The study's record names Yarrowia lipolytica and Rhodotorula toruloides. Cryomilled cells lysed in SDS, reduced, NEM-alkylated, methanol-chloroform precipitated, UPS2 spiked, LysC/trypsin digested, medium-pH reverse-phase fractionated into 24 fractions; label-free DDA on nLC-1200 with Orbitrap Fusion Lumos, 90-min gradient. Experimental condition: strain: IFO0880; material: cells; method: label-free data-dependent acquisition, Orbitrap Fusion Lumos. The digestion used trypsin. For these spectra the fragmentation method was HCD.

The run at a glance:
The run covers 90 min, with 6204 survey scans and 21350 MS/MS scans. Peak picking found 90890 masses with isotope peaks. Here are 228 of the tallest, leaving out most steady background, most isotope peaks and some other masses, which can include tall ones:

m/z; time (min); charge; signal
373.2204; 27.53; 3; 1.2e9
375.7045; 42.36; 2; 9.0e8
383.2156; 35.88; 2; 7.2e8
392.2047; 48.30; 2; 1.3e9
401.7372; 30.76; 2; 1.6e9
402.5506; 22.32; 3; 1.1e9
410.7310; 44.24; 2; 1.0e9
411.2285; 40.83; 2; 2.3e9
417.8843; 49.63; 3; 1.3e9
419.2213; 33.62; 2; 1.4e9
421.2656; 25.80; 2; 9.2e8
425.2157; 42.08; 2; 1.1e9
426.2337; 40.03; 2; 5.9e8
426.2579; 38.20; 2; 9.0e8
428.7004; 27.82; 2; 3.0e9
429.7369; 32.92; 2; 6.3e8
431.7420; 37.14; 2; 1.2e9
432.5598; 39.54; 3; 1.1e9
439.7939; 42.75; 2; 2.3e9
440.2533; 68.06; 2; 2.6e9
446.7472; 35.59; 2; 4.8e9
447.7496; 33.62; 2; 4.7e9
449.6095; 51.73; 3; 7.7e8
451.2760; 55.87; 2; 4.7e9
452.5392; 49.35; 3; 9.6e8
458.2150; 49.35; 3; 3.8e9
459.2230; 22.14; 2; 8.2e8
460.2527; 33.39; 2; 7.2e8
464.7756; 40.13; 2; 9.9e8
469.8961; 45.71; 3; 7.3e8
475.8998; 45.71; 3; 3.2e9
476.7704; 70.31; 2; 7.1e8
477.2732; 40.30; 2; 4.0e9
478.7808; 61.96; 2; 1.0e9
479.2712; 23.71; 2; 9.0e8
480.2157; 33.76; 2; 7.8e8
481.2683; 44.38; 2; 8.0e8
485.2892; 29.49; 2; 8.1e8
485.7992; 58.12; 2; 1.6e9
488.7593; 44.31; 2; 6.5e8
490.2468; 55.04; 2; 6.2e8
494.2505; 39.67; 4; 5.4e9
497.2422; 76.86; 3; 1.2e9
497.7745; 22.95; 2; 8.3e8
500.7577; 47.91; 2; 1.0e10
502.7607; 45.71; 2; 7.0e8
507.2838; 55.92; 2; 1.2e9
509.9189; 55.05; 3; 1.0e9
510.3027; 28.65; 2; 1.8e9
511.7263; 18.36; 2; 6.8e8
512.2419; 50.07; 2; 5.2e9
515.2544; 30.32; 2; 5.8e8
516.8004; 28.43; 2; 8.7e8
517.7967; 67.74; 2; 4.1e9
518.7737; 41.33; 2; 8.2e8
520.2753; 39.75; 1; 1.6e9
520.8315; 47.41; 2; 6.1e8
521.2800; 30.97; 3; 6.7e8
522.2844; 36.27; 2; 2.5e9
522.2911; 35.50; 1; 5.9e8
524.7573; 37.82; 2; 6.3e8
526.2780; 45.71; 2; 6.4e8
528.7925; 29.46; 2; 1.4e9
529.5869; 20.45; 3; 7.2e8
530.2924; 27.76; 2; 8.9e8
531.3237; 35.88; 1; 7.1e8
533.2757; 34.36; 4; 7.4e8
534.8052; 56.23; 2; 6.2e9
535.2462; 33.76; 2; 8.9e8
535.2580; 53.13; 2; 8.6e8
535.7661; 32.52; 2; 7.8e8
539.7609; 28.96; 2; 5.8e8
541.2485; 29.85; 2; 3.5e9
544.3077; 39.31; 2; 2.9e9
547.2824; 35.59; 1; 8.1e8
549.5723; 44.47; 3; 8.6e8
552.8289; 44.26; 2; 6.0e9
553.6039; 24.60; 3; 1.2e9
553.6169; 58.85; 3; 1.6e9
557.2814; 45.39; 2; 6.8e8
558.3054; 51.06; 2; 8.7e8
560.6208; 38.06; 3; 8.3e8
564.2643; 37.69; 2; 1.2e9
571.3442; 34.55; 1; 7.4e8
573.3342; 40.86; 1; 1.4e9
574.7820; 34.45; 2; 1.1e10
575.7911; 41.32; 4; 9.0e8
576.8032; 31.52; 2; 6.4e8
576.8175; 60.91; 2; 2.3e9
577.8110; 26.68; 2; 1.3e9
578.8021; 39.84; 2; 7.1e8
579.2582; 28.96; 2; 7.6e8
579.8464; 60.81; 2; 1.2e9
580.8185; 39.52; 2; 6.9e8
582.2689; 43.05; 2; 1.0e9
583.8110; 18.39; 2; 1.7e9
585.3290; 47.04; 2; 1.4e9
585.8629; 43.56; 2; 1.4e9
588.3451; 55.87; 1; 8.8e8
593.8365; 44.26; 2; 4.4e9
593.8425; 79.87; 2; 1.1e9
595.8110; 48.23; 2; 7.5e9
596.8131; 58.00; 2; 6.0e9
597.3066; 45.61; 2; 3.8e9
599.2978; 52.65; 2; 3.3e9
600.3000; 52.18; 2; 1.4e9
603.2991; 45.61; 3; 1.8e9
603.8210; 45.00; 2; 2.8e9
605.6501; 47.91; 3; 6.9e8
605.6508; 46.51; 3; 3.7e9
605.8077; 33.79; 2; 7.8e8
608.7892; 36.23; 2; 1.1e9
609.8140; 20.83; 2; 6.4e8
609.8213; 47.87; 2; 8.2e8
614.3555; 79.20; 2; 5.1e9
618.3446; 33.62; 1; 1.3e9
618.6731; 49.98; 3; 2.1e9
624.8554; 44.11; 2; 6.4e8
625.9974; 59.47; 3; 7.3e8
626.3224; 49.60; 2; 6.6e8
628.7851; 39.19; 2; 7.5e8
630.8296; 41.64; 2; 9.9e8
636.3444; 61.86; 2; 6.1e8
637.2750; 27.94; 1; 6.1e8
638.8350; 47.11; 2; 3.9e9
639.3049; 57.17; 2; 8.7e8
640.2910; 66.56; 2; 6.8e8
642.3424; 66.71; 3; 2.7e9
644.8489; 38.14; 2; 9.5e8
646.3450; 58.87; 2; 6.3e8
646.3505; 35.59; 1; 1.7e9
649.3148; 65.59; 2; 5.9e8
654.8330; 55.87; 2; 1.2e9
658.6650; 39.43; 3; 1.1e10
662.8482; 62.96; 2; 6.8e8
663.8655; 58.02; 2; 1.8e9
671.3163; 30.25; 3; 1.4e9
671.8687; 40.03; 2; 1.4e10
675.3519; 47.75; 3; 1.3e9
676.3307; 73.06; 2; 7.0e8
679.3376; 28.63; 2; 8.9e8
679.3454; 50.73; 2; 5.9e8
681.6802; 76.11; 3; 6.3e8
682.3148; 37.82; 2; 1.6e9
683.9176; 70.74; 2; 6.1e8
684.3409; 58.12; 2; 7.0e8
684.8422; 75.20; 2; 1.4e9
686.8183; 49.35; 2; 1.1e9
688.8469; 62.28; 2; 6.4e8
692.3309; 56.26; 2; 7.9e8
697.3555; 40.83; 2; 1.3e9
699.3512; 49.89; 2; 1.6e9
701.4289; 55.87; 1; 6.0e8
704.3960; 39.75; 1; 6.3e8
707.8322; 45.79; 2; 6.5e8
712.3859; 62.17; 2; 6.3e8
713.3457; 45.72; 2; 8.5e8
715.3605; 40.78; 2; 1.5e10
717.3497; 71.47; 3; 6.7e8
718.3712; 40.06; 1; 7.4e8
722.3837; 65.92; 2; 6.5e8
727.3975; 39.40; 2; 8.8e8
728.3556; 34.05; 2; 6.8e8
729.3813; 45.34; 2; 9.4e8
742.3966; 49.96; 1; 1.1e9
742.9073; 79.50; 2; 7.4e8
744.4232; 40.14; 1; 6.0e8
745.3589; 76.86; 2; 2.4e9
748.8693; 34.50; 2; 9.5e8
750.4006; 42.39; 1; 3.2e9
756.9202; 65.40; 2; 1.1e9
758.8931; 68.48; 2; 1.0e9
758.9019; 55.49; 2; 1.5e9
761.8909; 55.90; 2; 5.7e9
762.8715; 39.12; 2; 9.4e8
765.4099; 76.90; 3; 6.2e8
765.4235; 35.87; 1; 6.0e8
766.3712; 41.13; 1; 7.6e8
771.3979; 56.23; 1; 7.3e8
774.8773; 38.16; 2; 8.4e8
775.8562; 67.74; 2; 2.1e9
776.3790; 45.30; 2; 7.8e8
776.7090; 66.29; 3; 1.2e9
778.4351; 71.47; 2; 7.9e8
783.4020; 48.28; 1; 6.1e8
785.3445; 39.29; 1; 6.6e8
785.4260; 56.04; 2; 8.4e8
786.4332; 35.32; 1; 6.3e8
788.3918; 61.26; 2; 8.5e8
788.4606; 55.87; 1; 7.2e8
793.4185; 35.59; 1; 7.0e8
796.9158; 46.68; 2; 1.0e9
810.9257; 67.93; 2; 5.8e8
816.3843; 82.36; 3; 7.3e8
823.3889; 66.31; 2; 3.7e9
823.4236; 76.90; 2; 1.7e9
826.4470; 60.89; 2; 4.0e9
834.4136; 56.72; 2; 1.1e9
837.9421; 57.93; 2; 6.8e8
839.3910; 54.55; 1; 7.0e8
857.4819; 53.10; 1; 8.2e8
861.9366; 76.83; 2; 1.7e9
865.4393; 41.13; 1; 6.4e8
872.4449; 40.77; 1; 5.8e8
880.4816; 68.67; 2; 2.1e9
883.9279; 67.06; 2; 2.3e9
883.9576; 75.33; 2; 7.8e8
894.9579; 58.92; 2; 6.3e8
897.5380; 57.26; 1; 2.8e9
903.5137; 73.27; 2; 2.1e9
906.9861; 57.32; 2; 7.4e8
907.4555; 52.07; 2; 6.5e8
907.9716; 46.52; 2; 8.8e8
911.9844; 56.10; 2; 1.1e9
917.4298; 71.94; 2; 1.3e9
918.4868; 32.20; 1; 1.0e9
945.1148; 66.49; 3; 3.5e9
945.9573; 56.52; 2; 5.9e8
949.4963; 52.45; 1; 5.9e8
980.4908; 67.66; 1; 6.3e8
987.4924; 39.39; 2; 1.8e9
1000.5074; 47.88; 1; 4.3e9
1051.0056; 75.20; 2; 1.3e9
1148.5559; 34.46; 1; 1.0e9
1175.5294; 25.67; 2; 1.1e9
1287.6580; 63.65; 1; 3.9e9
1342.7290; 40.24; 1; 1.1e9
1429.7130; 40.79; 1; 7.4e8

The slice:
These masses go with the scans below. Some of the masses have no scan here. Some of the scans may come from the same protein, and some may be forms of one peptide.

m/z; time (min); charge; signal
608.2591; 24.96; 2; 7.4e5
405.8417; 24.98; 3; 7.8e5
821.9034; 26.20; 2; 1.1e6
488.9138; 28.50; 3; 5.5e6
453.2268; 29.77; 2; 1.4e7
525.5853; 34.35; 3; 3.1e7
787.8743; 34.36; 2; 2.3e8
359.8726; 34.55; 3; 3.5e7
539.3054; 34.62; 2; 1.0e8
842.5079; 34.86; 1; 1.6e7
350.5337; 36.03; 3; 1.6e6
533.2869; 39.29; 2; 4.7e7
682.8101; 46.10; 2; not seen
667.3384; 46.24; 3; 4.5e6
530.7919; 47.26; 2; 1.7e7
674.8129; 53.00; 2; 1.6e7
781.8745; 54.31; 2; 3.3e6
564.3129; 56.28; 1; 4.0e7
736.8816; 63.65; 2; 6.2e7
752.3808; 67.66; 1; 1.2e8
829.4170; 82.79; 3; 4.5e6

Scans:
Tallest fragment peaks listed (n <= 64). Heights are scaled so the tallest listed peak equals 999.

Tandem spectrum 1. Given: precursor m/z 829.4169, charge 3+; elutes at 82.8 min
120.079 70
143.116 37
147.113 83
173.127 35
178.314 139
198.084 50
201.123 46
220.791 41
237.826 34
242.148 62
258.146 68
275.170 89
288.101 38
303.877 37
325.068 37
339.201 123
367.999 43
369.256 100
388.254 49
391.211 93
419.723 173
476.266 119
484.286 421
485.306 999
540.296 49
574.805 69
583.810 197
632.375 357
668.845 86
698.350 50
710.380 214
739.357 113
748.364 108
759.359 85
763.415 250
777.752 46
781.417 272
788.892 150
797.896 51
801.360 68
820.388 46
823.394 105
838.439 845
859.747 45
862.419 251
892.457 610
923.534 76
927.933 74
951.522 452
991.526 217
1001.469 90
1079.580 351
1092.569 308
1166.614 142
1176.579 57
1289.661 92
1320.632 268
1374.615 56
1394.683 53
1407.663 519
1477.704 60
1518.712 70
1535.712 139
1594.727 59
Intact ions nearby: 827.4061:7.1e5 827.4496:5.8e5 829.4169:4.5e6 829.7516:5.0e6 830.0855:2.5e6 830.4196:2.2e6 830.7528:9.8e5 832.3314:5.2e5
Best hit: RIVDPEAGLQSC(nem)TVEMFPLQK
Assignment confidence: confident
Protein: RNA helicase (FGENESH: predicted gene_2.433, A0A0K3C944)
Ion assignments: imm(F) = 120.079; y1+ = 147.113; int. TV-CO = 173.127; int. TV = 201.123; int. LQ = 242.148; y2-NH3+ = 258.146; y2+ = 275.170; int. PLQ = 339.201; b3+ = 369.256; y3+ = 388.254; b7++ = 391.211; b8++ = 419.723; b9++ = 476.266; b4+ = 484.286; y4+ = 485.306; b10++ = 540.296; b11-H2O++ = 574.805; b11++ = 583.810; y5+ = 632.375; b6+ = 710.380; b13-H2O++ = 739.357; b13++ = 748.364; y12-H2O++ = 759.359; y6+ = 763.415; b7+ = 781.417; b14-H2O++ = 788.892; b14++ = 797.896; b8+ = 838.439; b15++ = 862.419; y7+ = 892.457; a9+ = 923.534; b16++ = 927.933; b9+ = 951.522; y8+ = 991.526; b17++ = 1001.469; b10+ = 1079.580; y9+ = 1092.569; b11+ = 1166.614; y10+ = 1320.632; y11+ = 1407.663; b13-H2O+ = 1477.704; y12+ = 1535.712

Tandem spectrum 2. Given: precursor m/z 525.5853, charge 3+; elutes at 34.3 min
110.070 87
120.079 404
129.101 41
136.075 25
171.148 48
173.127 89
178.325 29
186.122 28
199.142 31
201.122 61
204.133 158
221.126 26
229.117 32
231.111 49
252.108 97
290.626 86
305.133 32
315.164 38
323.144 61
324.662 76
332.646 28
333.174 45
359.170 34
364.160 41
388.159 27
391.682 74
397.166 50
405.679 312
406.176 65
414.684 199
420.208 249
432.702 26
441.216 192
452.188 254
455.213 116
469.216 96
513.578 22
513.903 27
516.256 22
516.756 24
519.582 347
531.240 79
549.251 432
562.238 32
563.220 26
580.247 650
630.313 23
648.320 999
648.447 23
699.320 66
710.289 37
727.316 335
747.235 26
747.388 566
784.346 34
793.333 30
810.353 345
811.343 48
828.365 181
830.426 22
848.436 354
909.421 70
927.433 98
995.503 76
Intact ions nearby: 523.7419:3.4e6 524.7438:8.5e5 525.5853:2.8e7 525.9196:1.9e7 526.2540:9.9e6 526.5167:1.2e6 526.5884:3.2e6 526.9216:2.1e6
Best hit: HNAEQFTVVESEGK
Assignment confidence: confident
Protein: F-actin-capping protein subunit alpha (AAT19DRAFT_10760, A0A2S9ZY01)
Ion assignments: imm(H) = 110.070; imm(F) = 120.079; y1-H2O+ = 129.101; int. VV-CO = 171.148; int. TV-CO = 173.127; y2-H2O+ = 186.122; int. VV = 199.142; int. TV = 201.122; y2+ = 204.133; int. VE = 229.117; b2+ = 252.108; b5++ = 290.626; b3-H2O+ = 305.133; y3-H2O+ = 315.164; b3+ = 323.144; y6++ = 324.662; y3+ = 333.174; b6++ = 364.160; b7-H2O++ = 405.679; b7-NH3++ = 406.176; b7++ = 414.684; y4+ = 420.208; b4+ = 452.188; b8-H2O++ = 455.213; parent-H2O+++ = 519.582; y5-H2O+ = 531.240; y5+ = 549.251; b5-H2O+ = 562.238; b5-NH3+ = 563.220; b5+ = 580.247; y6-H2O+ = 630.313; y6+ = 648.320; a6+ = 699.320; b6-NH3+ = 710.289; b6+ = 727.316; y7+ = 747.388; b7-H2O+ = 810.353; b7-NH3+ = 811.343; b7+ = 828.365; y8-H2O+ = 830.426; y8+ = 848.436; b8-H2O+ = 909.421; b8+ = 927.433; y9+ = 995.503

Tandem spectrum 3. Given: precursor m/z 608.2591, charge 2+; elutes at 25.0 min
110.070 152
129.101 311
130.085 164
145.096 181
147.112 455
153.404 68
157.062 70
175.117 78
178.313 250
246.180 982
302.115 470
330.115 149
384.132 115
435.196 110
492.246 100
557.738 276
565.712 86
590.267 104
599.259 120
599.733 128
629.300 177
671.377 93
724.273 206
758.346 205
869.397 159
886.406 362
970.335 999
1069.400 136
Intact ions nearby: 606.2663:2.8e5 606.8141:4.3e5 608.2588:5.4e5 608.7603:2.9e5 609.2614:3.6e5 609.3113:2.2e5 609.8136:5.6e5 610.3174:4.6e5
Best hit: TC(nem)QEHMDVK
Assignment confidence: confident
Protein: Pheromone-processing carboxypeptidase KEX1 (Rt10032_c19g6174, A0A511KP58)
Ion assignments: imm(H) = 110.070; y1-H2O+ = 129.101; y1-NH3+ = 130.085; y1+ = 147.112; y2+ = 246.180; a2+ = 302.115; b2+ = 330.115; int. HMD = 384.132; y7-NH3++ = 435.196; y4+ = 492.246; y8++ = 557.738; parent-H2O++ = 599.259; y5+ = 629.300; b5+ = 724.273; y6+ = 758.346; y7+ = 886.406; b7+ = 970.335; b8+ = 1069.400

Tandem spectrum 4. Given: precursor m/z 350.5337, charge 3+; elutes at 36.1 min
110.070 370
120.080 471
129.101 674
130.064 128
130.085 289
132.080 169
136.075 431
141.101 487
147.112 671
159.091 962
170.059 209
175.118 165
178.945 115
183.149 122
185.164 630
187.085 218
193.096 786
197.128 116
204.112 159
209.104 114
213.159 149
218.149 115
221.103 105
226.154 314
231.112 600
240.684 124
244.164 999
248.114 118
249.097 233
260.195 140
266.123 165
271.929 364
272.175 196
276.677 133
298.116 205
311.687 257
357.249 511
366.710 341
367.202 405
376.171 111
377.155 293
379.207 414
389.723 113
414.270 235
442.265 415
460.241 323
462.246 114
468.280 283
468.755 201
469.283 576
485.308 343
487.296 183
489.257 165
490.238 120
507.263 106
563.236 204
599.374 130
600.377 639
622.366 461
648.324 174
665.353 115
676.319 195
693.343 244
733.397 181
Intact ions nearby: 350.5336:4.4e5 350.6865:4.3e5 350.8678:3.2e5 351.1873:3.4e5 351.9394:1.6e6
Best hit: LWQHAGLPK
Assignment confidence: confident
Protein: CoA-transferase family III domain-containing protein (FGENESH: predicted gene_2.598, A0A0K3C9I9)
Ion assignments: imm(H) = 110.070; y1-H2O+ = 129.101; y1-NH3+ = 130.085; y1+ = 147.112; imm(W) = 159.091; y2-H2O+ = 226.154; y2+ = 244.164; int. HAG = 266.123; a2+ = 272.175; y6++ = 311.687; y3+ = 357.249; y7-NH3++ = 367.202; int. HAGL = 379.207; y4+ = 414.270; y8-NH3++ = 460.241; y5-NH3+ = 468.280; y8++ = 468.755; y5+ = 485.308; y6+ = 622.366; a6+ = 665.353; b6-NH3+ = 676.319; b6+ = 693.343; y7-NH3+ = 733.397

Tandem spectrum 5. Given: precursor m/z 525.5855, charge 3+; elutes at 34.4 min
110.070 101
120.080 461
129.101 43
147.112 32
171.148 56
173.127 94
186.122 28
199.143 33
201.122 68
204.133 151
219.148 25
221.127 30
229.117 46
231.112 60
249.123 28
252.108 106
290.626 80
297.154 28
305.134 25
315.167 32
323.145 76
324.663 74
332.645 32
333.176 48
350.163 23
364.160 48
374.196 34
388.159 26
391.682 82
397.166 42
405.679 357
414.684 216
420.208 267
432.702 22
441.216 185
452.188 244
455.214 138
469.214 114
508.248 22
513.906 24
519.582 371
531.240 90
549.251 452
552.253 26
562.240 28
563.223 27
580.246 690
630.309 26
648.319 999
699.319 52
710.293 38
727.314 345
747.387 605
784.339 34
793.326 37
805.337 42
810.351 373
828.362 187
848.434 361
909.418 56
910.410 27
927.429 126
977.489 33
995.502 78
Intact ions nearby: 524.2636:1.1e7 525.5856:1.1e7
The same precursor as scan 2 and at about the same time. Shared peaks include that scan's y3+, y4+, y5+, y6+, y6++, y7+, y8+ and y9+.
Best hit: HNAEQFTVVESEGK
Assignment confidence: confident
Protein: F-actin-capping protein subunit alpha (AAT19DRAFT_10760, A0A2S9ZY01)
Ion assignments: imm(H) = 110.070; imm(F) = 120.080; y1-H2O+ = 129.101; y1+ = 147.112; int. VV-CO = 171.148; int. TV-CO = 173.127; y2-H2O+ = 186.122; int. VV = 199.143; int. TV = 201.122; y2+ = 204.133; int. FT-CO = 221.127; int. VE = 229.117; int. FT-H2O = 231.112; int. FT = 249.123; b2+ = 252.108; b5++ = 290.626; b3-H2O+ = 305.134; y3-H2O+ = 315.167; b3+ = 323.145; y6++ = 324.663; y3+ = 333.176; b6++ = 364.160; y7++ = 374.196; b7-H2O++ = 405.679; b7++ = 414.684; y4+ = 420.208; b4+ = 452.188; b8-H2O++ = 455.214; parent-H2O+++ = 519.582; y5-H2O+ = 531.240; y5+ = 549.251; a5+ = 552.253; b5-H2O+ = 562.240; b5-NH3+ = 563.223; b5+ = 580.246; y6-H2O+ = 630.309; y6+ = 648.319; a6+ = 699.319; b6-NH3+ = 710.293; b6+ = 727.314; y7+ = 747.387; b7-H2O+ = 810.351; b7+ = 828.362; y8+ = 848.434; b8-H2O+ = 909.418; b8-NH3+ = 910.410; b8+ = 927.429; y9-H2O+ = 977.489; y9+ = 995.502

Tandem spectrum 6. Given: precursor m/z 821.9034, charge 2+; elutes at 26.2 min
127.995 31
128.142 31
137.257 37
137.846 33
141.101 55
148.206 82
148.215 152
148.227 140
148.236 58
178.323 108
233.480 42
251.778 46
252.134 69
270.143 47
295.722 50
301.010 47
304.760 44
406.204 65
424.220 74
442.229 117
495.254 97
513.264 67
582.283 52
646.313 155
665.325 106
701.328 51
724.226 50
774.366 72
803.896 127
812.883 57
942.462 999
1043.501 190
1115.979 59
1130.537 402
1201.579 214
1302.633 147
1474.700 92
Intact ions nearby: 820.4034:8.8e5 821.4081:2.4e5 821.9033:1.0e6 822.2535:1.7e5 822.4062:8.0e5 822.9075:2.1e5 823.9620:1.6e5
Best hit: APTATASTPAGAPEASSR
Assignment confidence: confident
Protein: Small ribosomal subunit protein mS33 (FGENESH: predicted gene_7.183, A0A0K3CH63)
Ion assignments: a2+ = 141.101; b3-H2O+ = 252.134; b3+ = 270.143; b5-H2O+ = 424.220; b5+ = 442.229; b6-H2O+ = 495.254; b6+ = 513.264; b7-H2O+ = 582.283; y6+ = 646.313; y8+ = 774.366; parent-H2O++ = 812.883; y10+ = 942.462; y11+ = 1043.501; y12+ = 1130.537; y13+ = 1201.579; y14+ = 1302.633; y16+ = 1474.700

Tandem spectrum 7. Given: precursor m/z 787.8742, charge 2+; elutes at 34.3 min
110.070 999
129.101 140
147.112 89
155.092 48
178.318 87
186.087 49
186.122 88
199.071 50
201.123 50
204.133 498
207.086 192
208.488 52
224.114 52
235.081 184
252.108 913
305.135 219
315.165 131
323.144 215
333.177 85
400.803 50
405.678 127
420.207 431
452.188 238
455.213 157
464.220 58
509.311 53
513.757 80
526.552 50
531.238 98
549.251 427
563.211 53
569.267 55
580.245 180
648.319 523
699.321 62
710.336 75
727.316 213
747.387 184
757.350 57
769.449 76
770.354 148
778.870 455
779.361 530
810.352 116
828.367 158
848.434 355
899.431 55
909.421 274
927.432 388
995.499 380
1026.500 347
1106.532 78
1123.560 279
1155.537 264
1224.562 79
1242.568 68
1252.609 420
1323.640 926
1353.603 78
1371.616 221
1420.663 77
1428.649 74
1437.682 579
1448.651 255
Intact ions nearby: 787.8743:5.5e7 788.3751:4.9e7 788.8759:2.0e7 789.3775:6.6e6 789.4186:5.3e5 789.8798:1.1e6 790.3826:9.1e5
Same neutral mass as scan 2, at another charge and at about the same time. Recurring here: scan 2's y2+, y3+, y4+, y5+, y6+, y7+, y8+ and y9+.
Best hit: HNAEQFTVVESEGK
Assignment confidence: confident
Protein: F-actin-capping protein subunit alpha (AAT19DRAFT_10760, A0A2S9ZY01)
Ion assignments: imm(H) = 110.070; y1-H2O+ = 129.101; y1+ = 147.112; int. NA = 186.087; y2-H2O+ = 186.122; int. TV = 201.123; y2+ = 204.133; a2+ = 224.114; b2-NH3+ = 235.081; b2+ = 252.108; b3-H2O+ = 305.135; y3-H2O+ = 315.165; b3+ = 323.144; y3+ = 333.177; b7-H2O++ = 405.678; y4+ = 420.207; b4+ = 452.188; b8-H2O++ = 455.213; b8++ = 464.220; b9++ = 513.757; y5-H2O+ = 531.238; y5+ = 549.251; b5-NH3+ = 563.211; b10-H2O++ = 569.267; b5+ = 580.245; y6+ = 648.319; a6+ = 699.321; y13-H2O++ = 710.336; b6+ = 727.316; y7+ = 747.387; parent-H2O++ = 778.870; parent-NH3++ = 779.361; b7-H2O+ = 810.352; b7+ = 828.367; y8+ = 848.434; a8+ = 899.431; b8-H2O+ = 909.421; b8+ = 927.432; y9+ = 995.499; b9+ = 1026.500; y10-NH3+ = 1106.532; y10+ = 1123.560; b10+ = 1155.537; b11-H2O+ = 1224.562; b11+ = 1242.568; y11+ = 1252.609; y12+ = 1323.640; b12-H2O+ = 1353.603; b12+ = 1371.616; y13-NH3+ = 1420.663; b13+ = 1428.649; y13+ = 1437.682

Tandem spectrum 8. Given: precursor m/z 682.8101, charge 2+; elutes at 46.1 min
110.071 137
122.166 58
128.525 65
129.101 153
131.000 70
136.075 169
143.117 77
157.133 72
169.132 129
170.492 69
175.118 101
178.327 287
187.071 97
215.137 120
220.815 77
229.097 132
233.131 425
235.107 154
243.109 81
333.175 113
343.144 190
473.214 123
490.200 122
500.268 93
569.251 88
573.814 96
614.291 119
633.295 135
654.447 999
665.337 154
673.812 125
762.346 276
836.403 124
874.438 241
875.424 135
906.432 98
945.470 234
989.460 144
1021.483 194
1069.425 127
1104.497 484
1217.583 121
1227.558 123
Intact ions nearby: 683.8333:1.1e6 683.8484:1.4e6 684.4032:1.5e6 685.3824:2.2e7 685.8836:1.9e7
Best hit: M(ox)IDNLEWNGEK
Assignment confidence: confident
Protein: a variant or close relative of Pheromone-processing carboxypeptidase KEX1 (Rt10032_c19g6174, A0A511KP58)
Ion assignments: y1-H2O+ = 129.101; a2+ = 233.131; y3+ = 333.175; b4+ = 490.200; y5+ = 633.295; parent-H2O++ = 673.812; y6+ = 762.346; y7+ = 875.424; y8+ = 989.460; y9+ = 1104.497; y10+ = 1217.583

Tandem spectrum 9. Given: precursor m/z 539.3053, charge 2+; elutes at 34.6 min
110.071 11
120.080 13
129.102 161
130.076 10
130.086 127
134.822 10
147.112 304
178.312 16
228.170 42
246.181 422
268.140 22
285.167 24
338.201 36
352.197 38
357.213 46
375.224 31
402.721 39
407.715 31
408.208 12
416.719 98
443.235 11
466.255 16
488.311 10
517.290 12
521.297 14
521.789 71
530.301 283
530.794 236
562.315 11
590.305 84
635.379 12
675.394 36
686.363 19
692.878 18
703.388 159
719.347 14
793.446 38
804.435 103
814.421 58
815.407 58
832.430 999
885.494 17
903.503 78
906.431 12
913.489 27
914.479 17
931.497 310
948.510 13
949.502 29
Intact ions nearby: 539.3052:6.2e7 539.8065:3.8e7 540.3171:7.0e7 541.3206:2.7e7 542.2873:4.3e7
Best hit: QRGTFLEVK
Assignment confidence: confident
Protein: Pantoate--beta-alanine ligase (RHTO0S_17e02872g, A0A061BKE1)
Ion assignments: imm(F) = 120.080; y1-H2O+ = 129.102; y1-NH3+ = 130.086; y1+ = 147.112; y2-H2O+ = 228.170; y2+ = 246.181; b2-NH3+ = 268.140; b2+ = 285.167; b6++ = 352.197; y3-H2O+ = 357.213; y3+ = 375.224; b7-H2O++ = 407.715; b7-NH3++ = 408.208; b7++ = 416.719; b4+ = 443.235; b8++ = 466.255; y4+ = 488.311; parent-H2O++ = 530.301; parent-NH3++ = 530.794; b5+ = 590.305; y5+ = 635.379; a6+ = 675.394; b6-NH3+ = 686.363; b6+ = 703.388; y7+ = 793.446; a7+ = 804.435; b7-H2O+ = 814.421; b7-NH3+ = 815.407; b7+ = 832.430; a8+ = 903.503; b8-H2O+ = 913.489; b8-NH3+ = 914.479; b8+ = 931.497

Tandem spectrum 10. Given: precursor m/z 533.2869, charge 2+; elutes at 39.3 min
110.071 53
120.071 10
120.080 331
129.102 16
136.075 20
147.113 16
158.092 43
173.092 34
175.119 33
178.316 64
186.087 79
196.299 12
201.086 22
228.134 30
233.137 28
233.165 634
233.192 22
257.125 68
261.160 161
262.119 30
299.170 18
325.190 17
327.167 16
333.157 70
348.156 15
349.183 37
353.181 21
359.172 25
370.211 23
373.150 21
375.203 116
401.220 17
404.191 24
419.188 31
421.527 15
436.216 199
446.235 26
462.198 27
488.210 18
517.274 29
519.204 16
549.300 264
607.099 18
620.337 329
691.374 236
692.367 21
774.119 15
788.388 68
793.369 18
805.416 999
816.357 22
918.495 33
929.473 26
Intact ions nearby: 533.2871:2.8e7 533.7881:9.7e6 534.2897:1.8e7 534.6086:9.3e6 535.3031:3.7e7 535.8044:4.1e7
Best hit: FINAAISSSR
Assignment confidence: confident
Protein: Exosome complex protein (AAT19DRAFT_14348, A0A2T0ABG2)
Ion assignments: imm(F) = 120.080; y1-NH3+ = 158.092; y1+ = 175.119; int. NA = 186.087; int. IN = 228.134; a2+ = 233.165; int. NAA = 257.125; b2+ = 261.160; int. INA = 299.170; y3+ = 349.183; int. INAA = 370.211; b3+ = 375.203; y4-NH3+ = 419.188; y4+ = 436.216; b4+ = 446.235; b5+ = 517.274; y5+ = 549.300; y6+ = 620.337; y7+ = 691.374; y8-NH3+ = 788.388; y8+ = 805.416; y9+ = 918.495

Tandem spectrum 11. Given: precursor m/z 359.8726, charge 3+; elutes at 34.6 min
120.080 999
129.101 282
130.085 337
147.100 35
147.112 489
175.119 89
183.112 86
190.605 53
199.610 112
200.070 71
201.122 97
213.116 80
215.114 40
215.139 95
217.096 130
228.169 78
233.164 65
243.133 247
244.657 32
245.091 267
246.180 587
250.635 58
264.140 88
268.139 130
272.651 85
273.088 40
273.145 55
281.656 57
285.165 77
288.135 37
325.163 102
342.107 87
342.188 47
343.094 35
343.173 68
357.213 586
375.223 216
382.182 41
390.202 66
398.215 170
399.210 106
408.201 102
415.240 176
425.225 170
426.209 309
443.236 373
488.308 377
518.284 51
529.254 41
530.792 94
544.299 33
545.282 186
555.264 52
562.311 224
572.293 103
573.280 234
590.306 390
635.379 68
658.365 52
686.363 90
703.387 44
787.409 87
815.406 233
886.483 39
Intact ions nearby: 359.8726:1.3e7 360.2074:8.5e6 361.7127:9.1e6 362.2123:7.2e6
Same neutral mass as scan 9, at another charge and at about the same time. Recurring here: scan 9's b4+, b5+, b6+, y1+, y2+, y3+, y4+ and y5+.
Best hit: QRGTFLEVK
Assignment confidence: confident
Protein: Pantoate--beta-alanine ligase (RHTO0S_17e02872g, A0A061BKE1)
Ion assignments: imm(F) = 120.080; y1-H2O+ = 129.101; y1-NH3+ = 130.085; y1+ = 147.112; b4-H2O++ = 213.116; int. LE-CO = 215.139; y2-H2O+ = 228.169; int. LE = 243.133; y4++ = 244.657; y2+ = 246.180; b2-NH3+ = 268.139; b2+ = 285.165; b3-NH3+ = 325.163; b3+ = 342.188; y3-H2O+ = 357.213; y3+ = 375.223; int. FLE = 390.202; b7-NH3++ = 408.201; a4+ = 415.240; b4-H2O+ = 425.225; b4-NH3+ = 426.209; b4+ = 443.236; y4+ = 488.308; a5+ = 562.311; b5-H2O+ = 572.293; b5-NH3+ = 573.280; b5+ = 590.306; y5+ = 635.379; b6-NH3+ = 686.363; b6+ = 703.387; b7-NH3+ = 815.406

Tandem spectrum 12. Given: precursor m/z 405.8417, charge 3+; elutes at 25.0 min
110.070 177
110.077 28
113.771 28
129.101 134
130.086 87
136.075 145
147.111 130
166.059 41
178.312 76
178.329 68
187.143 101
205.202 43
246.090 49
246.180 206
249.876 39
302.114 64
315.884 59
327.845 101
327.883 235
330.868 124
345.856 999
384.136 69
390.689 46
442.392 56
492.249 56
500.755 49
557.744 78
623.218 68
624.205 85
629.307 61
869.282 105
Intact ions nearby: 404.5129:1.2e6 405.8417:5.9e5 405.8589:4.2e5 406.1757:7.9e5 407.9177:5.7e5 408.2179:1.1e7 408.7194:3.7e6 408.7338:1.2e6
The same neutral mass as scan 3, in a different charge state and at about the same time. The peaks in common include that scan's y1+, y2+, y4+, y5+ and y8++.
Best hit: TC(nem)QEHMDVK
Assignment confidence: confident
Protein: Pheromone-processing carboxypeptidase KEX1 (Rt10032_c19g6174, A0A511KP58)
Ion assignments: imm(H) = 110.070; y1-H2O+ = 129.101; y1-NH3+ = 130.086; y1+ = 147.111; y2+ = 246.180; a2+ = 302.114; int. HMD = 384.136; y4+ = 492.249; y8++ = 557.744; y5+ = 629.307

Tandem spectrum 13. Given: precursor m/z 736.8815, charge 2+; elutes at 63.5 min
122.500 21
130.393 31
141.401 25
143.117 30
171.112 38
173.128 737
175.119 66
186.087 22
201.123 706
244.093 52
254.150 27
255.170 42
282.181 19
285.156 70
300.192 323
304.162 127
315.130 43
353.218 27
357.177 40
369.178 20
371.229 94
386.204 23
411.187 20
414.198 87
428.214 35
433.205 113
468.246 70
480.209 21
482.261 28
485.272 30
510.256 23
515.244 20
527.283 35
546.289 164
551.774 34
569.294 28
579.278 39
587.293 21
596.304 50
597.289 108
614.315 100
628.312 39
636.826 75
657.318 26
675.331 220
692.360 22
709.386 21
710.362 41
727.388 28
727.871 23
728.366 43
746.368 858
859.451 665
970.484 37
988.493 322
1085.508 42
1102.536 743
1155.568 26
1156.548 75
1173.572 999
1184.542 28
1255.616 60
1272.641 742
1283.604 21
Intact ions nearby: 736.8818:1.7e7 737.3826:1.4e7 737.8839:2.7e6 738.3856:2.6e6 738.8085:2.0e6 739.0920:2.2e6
Best hit: TVVANEIAELEER
Assignment confidence: confident
Protein: Structural maintenance of chromosomes protein 5 (FGENESH: predicted gene_5.146, A0A0K3CDW1)
Ion assignments: int. VA-CO = 143.117; int. VA = 171.112; a2+ = 173.128; y1+ = 175.119; int. AN = 186.087; b2+ = 201.123; int. NE = 244.093; b3-H2O+ = 282.181; int. VAN = 285.156; b3+ = 300.192; y2+ = 304.162; int. ANE = 315.130; b4-H2O+ = 353.218; int. NEI = 357.177; b4+ = 371.229; int. VANE = 414.198; int. ANEI = 428.214; y3+ = 433.205; b5-NH3+ = 468.246; b5+ = 485.272; y4+ = 546.289; y9++ = 551.774; y10++ = 587.293; b6-H2O+ = 596.304; b6-NH3+ = 597.289; b6+ = 614.315; y11-NH3++ = 628.312; y11++ = 636.826; y5-H2O+ = 657.318; y5+ = 675.331; b7-H2O+ = 709.386; parent-H2O++ = 727.871; parent-NH3++ = 728.366; y6+ = 746.368; y7+ = 859.451; y8-H2O+ = 970.484; y8+ = 988.493; y9-NH3+ = 1085.508; y9+ = 1102.536; y10-H2O+ = 1155.568; y10-NH3+ = 1156.548; y10+ = 1173.572; y11-NH3+ = 1255.616; y11+ = 1272.641

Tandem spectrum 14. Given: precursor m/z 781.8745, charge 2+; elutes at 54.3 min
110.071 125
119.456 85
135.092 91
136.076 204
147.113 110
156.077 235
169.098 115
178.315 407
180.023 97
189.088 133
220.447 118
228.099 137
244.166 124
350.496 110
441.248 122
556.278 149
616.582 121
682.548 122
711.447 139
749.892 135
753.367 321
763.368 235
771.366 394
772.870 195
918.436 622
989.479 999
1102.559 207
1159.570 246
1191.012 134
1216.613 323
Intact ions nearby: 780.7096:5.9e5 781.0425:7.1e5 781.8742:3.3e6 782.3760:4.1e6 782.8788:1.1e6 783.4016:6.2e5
Best hit: STGTGGIAFNTDTIAH
Assignment confidence: confident
Protein: RNA helicase (FGENESH: predicted gene_2.433, A0A0K3C944)
Ion assignments: imm(H) = 110.071; y1+ = 156.077; b2+ = 189.088; b3-H2O+ = 228.099; y4+ = 441.248; y5+ = 556.278; y7+ = 771.366; parent-H2O++ = 772.870; y8+ = 918.436; y9+ = 989.479; y10+ = 1102.559; y11+ = 1159.570; y12+ = 1216.613

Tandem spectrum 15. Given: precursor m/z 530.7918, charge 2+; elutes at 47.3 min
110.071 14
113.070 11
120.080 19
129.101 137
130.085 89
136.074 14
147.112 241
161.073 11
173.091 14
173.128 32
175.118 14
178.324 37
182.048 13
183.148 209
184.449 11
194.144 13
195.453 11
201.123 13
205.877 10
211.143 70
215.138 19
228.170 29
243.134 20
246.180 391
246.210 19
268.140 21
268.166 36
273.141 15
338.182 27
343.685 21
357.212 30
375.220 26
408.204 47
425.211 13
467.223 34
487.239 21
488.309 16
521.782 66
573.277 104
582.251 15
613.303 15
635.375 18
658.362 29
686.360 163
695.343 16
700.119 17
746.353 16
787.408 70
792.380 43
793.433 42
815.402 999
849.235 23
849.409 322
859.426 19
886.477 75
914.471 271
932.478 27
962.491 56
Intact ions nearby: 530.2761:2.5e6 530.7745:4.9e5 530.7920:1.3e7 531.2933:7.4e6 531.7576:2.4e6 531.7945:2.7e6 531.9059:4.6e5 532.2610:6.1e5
Relative to scan 11, this peptide measures about 17.03 Da lighter. The peaks in common include that scan's y1+, y2+, y3+, y4+ and y5+. Moved by the same mass: that scan's b2+ to 268.140, b5+ to 573.277, b6+ to 686.360.
Best hit: (pyro)-QRGTFLEVK
Assignment confidence: confident
Protein: Pantoate--beta-alanine ligase (RHTO0S_17e02872g, A0A061BKE1)
Ion assignments: imm(F) = 120.080; y1-H2O+ = 129.101; y1-NH3+ = 130.085; y1+ = 147.112; int. LE-CO = 215.138; y2-H2O+ = 228.170; int. LE = 243.134; y2+ = 246.180; b2+ = 268.140; b6++ = 343.685; y3-H2O+ = 357.212; y3+ = 375.220; b7++ = 408.204; y4+ = 488.309; parent-H2O++ = 521.782; b5+ = 573.277; y5+ = 635.375; a6+ = 658.362; b6+ = 686.360; a7+ = 787.408; b7+ = 815.402; a8+ = 886.477; b8+ = 914.471

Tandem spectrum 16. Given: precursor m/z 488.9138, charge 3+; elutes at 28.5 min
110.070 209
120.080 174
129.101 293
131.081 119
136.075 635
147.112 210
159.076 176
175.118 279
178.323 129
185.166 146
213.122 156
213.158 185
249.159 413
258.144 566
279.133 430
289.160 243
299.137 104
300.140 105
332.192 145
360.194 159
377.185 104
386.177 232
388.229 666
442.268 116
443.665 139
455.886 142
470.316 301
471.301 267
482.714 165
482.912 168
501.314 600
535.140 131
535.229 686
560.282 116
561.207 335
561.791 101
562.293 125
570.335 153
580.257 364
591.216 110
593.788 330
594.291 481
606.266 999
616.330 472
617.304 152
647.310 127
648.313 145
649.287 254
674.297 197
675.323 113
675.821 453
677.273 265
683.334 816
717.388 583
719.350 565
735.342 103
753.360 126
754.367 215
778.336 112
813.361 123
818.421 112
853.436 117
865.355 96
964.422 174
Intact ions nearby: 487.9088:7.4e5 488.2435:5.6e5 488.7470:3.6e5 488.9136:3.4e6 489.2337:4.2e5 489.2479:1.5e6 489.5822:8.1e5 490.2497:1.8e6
Best hit: unassigned

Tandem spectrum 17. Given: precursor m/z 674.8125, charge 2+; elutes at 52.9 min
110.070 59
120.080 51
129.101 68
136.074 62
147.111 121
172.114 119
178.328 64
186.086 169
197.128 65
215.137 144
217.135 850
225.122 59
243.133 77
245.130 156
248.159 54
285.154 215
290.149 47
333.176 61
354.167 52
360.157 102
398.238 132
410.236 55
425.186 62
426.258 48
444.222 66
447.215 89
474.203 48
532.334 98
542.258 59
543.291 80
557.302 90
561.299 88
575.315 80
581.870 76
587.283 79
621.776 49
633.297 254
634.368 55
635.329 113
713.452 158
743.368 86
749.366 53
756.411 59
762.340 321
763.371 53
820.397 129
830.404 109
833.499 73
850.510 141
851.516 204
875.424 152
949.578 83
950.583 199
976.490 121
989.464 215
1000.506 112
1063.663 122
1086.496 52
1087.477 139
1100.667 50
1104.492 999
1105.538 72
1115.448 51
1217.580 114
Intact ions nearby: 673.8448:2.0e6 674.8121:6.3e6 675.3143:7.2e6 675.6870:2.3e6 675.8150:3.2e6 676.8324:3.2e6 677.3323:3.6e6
Compared with scan 8, this peptide measures about 16.00 Da lighter. Shared peaks include scan 8's y3+, y5+, y6+, y7+, y8+, y9+ and y10+. Shifted by that mass: that scan's b4+ to 474.203.
Best hit: MIDNLEWNGEK
Assignment confidence: confident
Protein: a variant or close relative of Pheromone-processing carboxypeptidase KEX1 (Rt10032_c19g6174, A0A511KP58)
Ion assignments: y1-H2O+ = 129.101; y1+ = 147.111; int. LE-CO = 215.137; a2+ = 217.135; int. LE-H2O = 225.122; int. LE = 243.133; b2+ = 245.130; y3+ = 333.176; b3+ = 360.157; y4+ = 447.215; b4+ = 474.203; b5+ = 587.283; y5+ = 633.297; y6+ = 762.340; y7+ = 875.424; y8+ = 989.464; y9-H2O+ = 1086.496; y9-NH3+ = 1087.477; y9+ = 1104.492; y10+ = 1217.580

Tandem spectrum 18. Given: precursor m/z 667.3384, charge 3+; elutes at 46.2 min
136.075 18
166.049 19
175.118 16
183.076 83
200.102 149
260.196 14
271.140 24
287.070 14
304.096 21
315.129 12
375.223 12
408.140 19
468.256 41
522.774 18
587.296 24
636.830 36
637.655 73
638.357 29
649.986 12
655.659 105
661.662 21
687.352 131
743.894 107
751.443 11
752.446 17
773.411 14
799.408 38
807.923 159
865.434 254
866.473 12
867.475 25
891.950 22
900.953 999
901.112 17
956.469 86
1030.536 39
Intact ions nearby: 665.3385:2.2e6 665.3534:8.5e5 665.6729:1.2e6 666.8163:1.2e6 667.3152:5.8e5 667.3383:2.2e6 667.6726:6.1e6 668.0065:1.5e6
Best hit: AQADQLTVERDELVQER
Assignment confidence: confident
Protein: Structural maintenance of chromosomes protein 5 (FGENESH: predicted gene_5.146, A0A0K3CDW1)
Ion assignments: y1+ = 175.118; b2-NH3+ = 183.076; b2+ = 200.102; b3+ = 271.140; int. QAD = 315.129; y8++ = 522.774; y9++ = 587.296; y10++ = 636.830; parent-NH3+++ = 661.662; y11++ = 687.352; y12++ = 743.894; y6+ = 773.411; y13-NH3++ = 799.408; y13++ = 807.923; y14++ = 865.434; y15-H2O++ = 891.950; y15++ = 900.953; b9+ = 956.469

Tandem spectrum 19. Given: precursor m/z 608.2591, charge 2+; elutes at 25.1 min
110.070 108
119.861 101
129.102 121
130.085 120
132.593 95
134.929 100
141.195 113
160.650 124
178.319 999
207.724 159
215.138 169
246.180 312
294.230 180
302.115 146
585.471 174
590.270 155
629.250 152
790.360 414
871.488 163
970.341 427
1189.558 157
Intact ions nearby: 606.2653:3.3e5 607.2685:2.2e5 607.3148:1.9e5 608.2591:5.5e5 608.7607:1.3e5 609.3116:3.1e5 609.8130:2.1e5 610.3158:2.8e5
Best hit: TC(nem)QEHMDVK
Assignment confidence: tentative
Protein: Pheromone-processing carboxypeptidase KEX1 (Rt10032_c19g6174, A0A511KP58), if the peptide is right
Ion assignments: imm(H) = 110.070; y1-H2O+ = 129.102; y1-NH3+ = 130.085; y2+ = 246.180; a2+ = 302.115; b7+ = 970.341

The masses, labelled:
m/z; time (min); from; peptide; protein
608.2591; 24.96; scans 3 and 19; TC(nem)QEHMDVK; Pheromone-processing carboxypeptidase KEX1 (A0A511KP58)
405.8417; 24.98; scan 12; TC(nem)QEHMDVK; Pheromone-processing carboxypeptidase KEX1 (A0A511KP58)
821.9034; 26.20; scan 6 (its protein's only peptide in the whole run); APTATASTPAGAPEASSR; Small ribosomal subunit protein mS33 (A0A0K3CH63) (rests on one peptide)
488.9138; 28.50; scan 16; unassigned; -
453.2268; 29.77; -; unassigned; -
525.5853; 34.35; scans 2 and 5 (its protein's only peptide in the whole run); HNAEQFTVVESEGK; F-actin-capping protein subunit alpha (A0A2S9ZY01) (rests on one peptide)
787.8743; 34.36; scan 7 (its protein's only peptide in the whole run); HNAEQFTVVESEGK; F-actin-capping protein subunit alpha (A0A2S9ZY01) (rests on one peptide)
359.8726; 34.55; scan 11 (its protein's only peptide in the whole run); QRGTFLEVK; Pantoate--beta-alanine ligase (A0A061BKE1) (rests on one peptide)
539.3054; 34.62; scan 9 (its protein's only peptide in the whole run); QRGTFLEVK; Pantoate--beta-alanine ligase (A0A061BKE1) (rests on one peptide)
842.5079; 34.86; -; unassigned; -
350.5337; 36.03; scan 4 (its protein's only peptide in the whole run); LWQHAGLPK; CoA-transferase family III domain-containing protein (A0A0K3C9I9) (rests on one peptide)
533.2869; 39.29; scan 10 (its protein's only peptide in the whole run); FINAAISSSR; Exosome complex protein (A0A2T0ABG2) (rests on one peptide)
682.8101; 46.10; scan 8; M(ox)IDNLEWNGEK; a variant or close relative of Pheromone-processing carboxypeptidase KEX1 (A0A511KP58)
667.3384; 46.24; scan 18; AQADQLTVERDELVQER; Structural maintenance of chromosomes protein 5 (A0A0K3CDW1)
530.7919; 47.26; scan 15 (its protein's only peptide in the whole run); (pyro)-QRGTFLEVK; Pantoate--beta-alanine ligase (A0A061BKE1) (rests on one peptide)
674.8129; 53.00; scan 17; MIDNLEWNGEK; a variant or close relative of Pheromone-processing carboxypeptidase KEX1 (A0A511KP58)
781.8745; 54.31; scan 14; STGTGGIAFNTDTIAH; RNA helicase (A0A0K3C944)
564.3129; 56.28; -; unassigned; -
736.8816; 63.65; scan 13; TVVANEIAELEER; Structural maintenance of chromosomes protein 5 (A0A0K3CDW1)
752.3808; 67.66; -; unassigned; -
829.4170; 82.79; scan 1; RIVDPEAGLQSC(nem)TVEMFPLQK; RNA helicase (A0A0K3C944)

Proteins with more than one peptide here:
- Scans 1 and 14: 2 peptides of RNA helicase (FGENESH: predicted gene_2.433, A0A0K3C944). These scans cover residues 328-348 and 636-651 of its 817 residues.
- Scans 3, 8, 12 and 17: 2 peptides of Pheromone-processing carboxypeptidase KEX1 (Rt10032_c19g6174, A0A511KP58) or of its close relatives. Scan 19 may belong here too.
- Scans 13 and 18: 2 peptides of Structural maintenance of chromosomes protein 5 (FGENESH: predicted gene_5.146, A0A0K3CDW1). These scans cover residues 350-362 and 768-784 of its 1185 residues.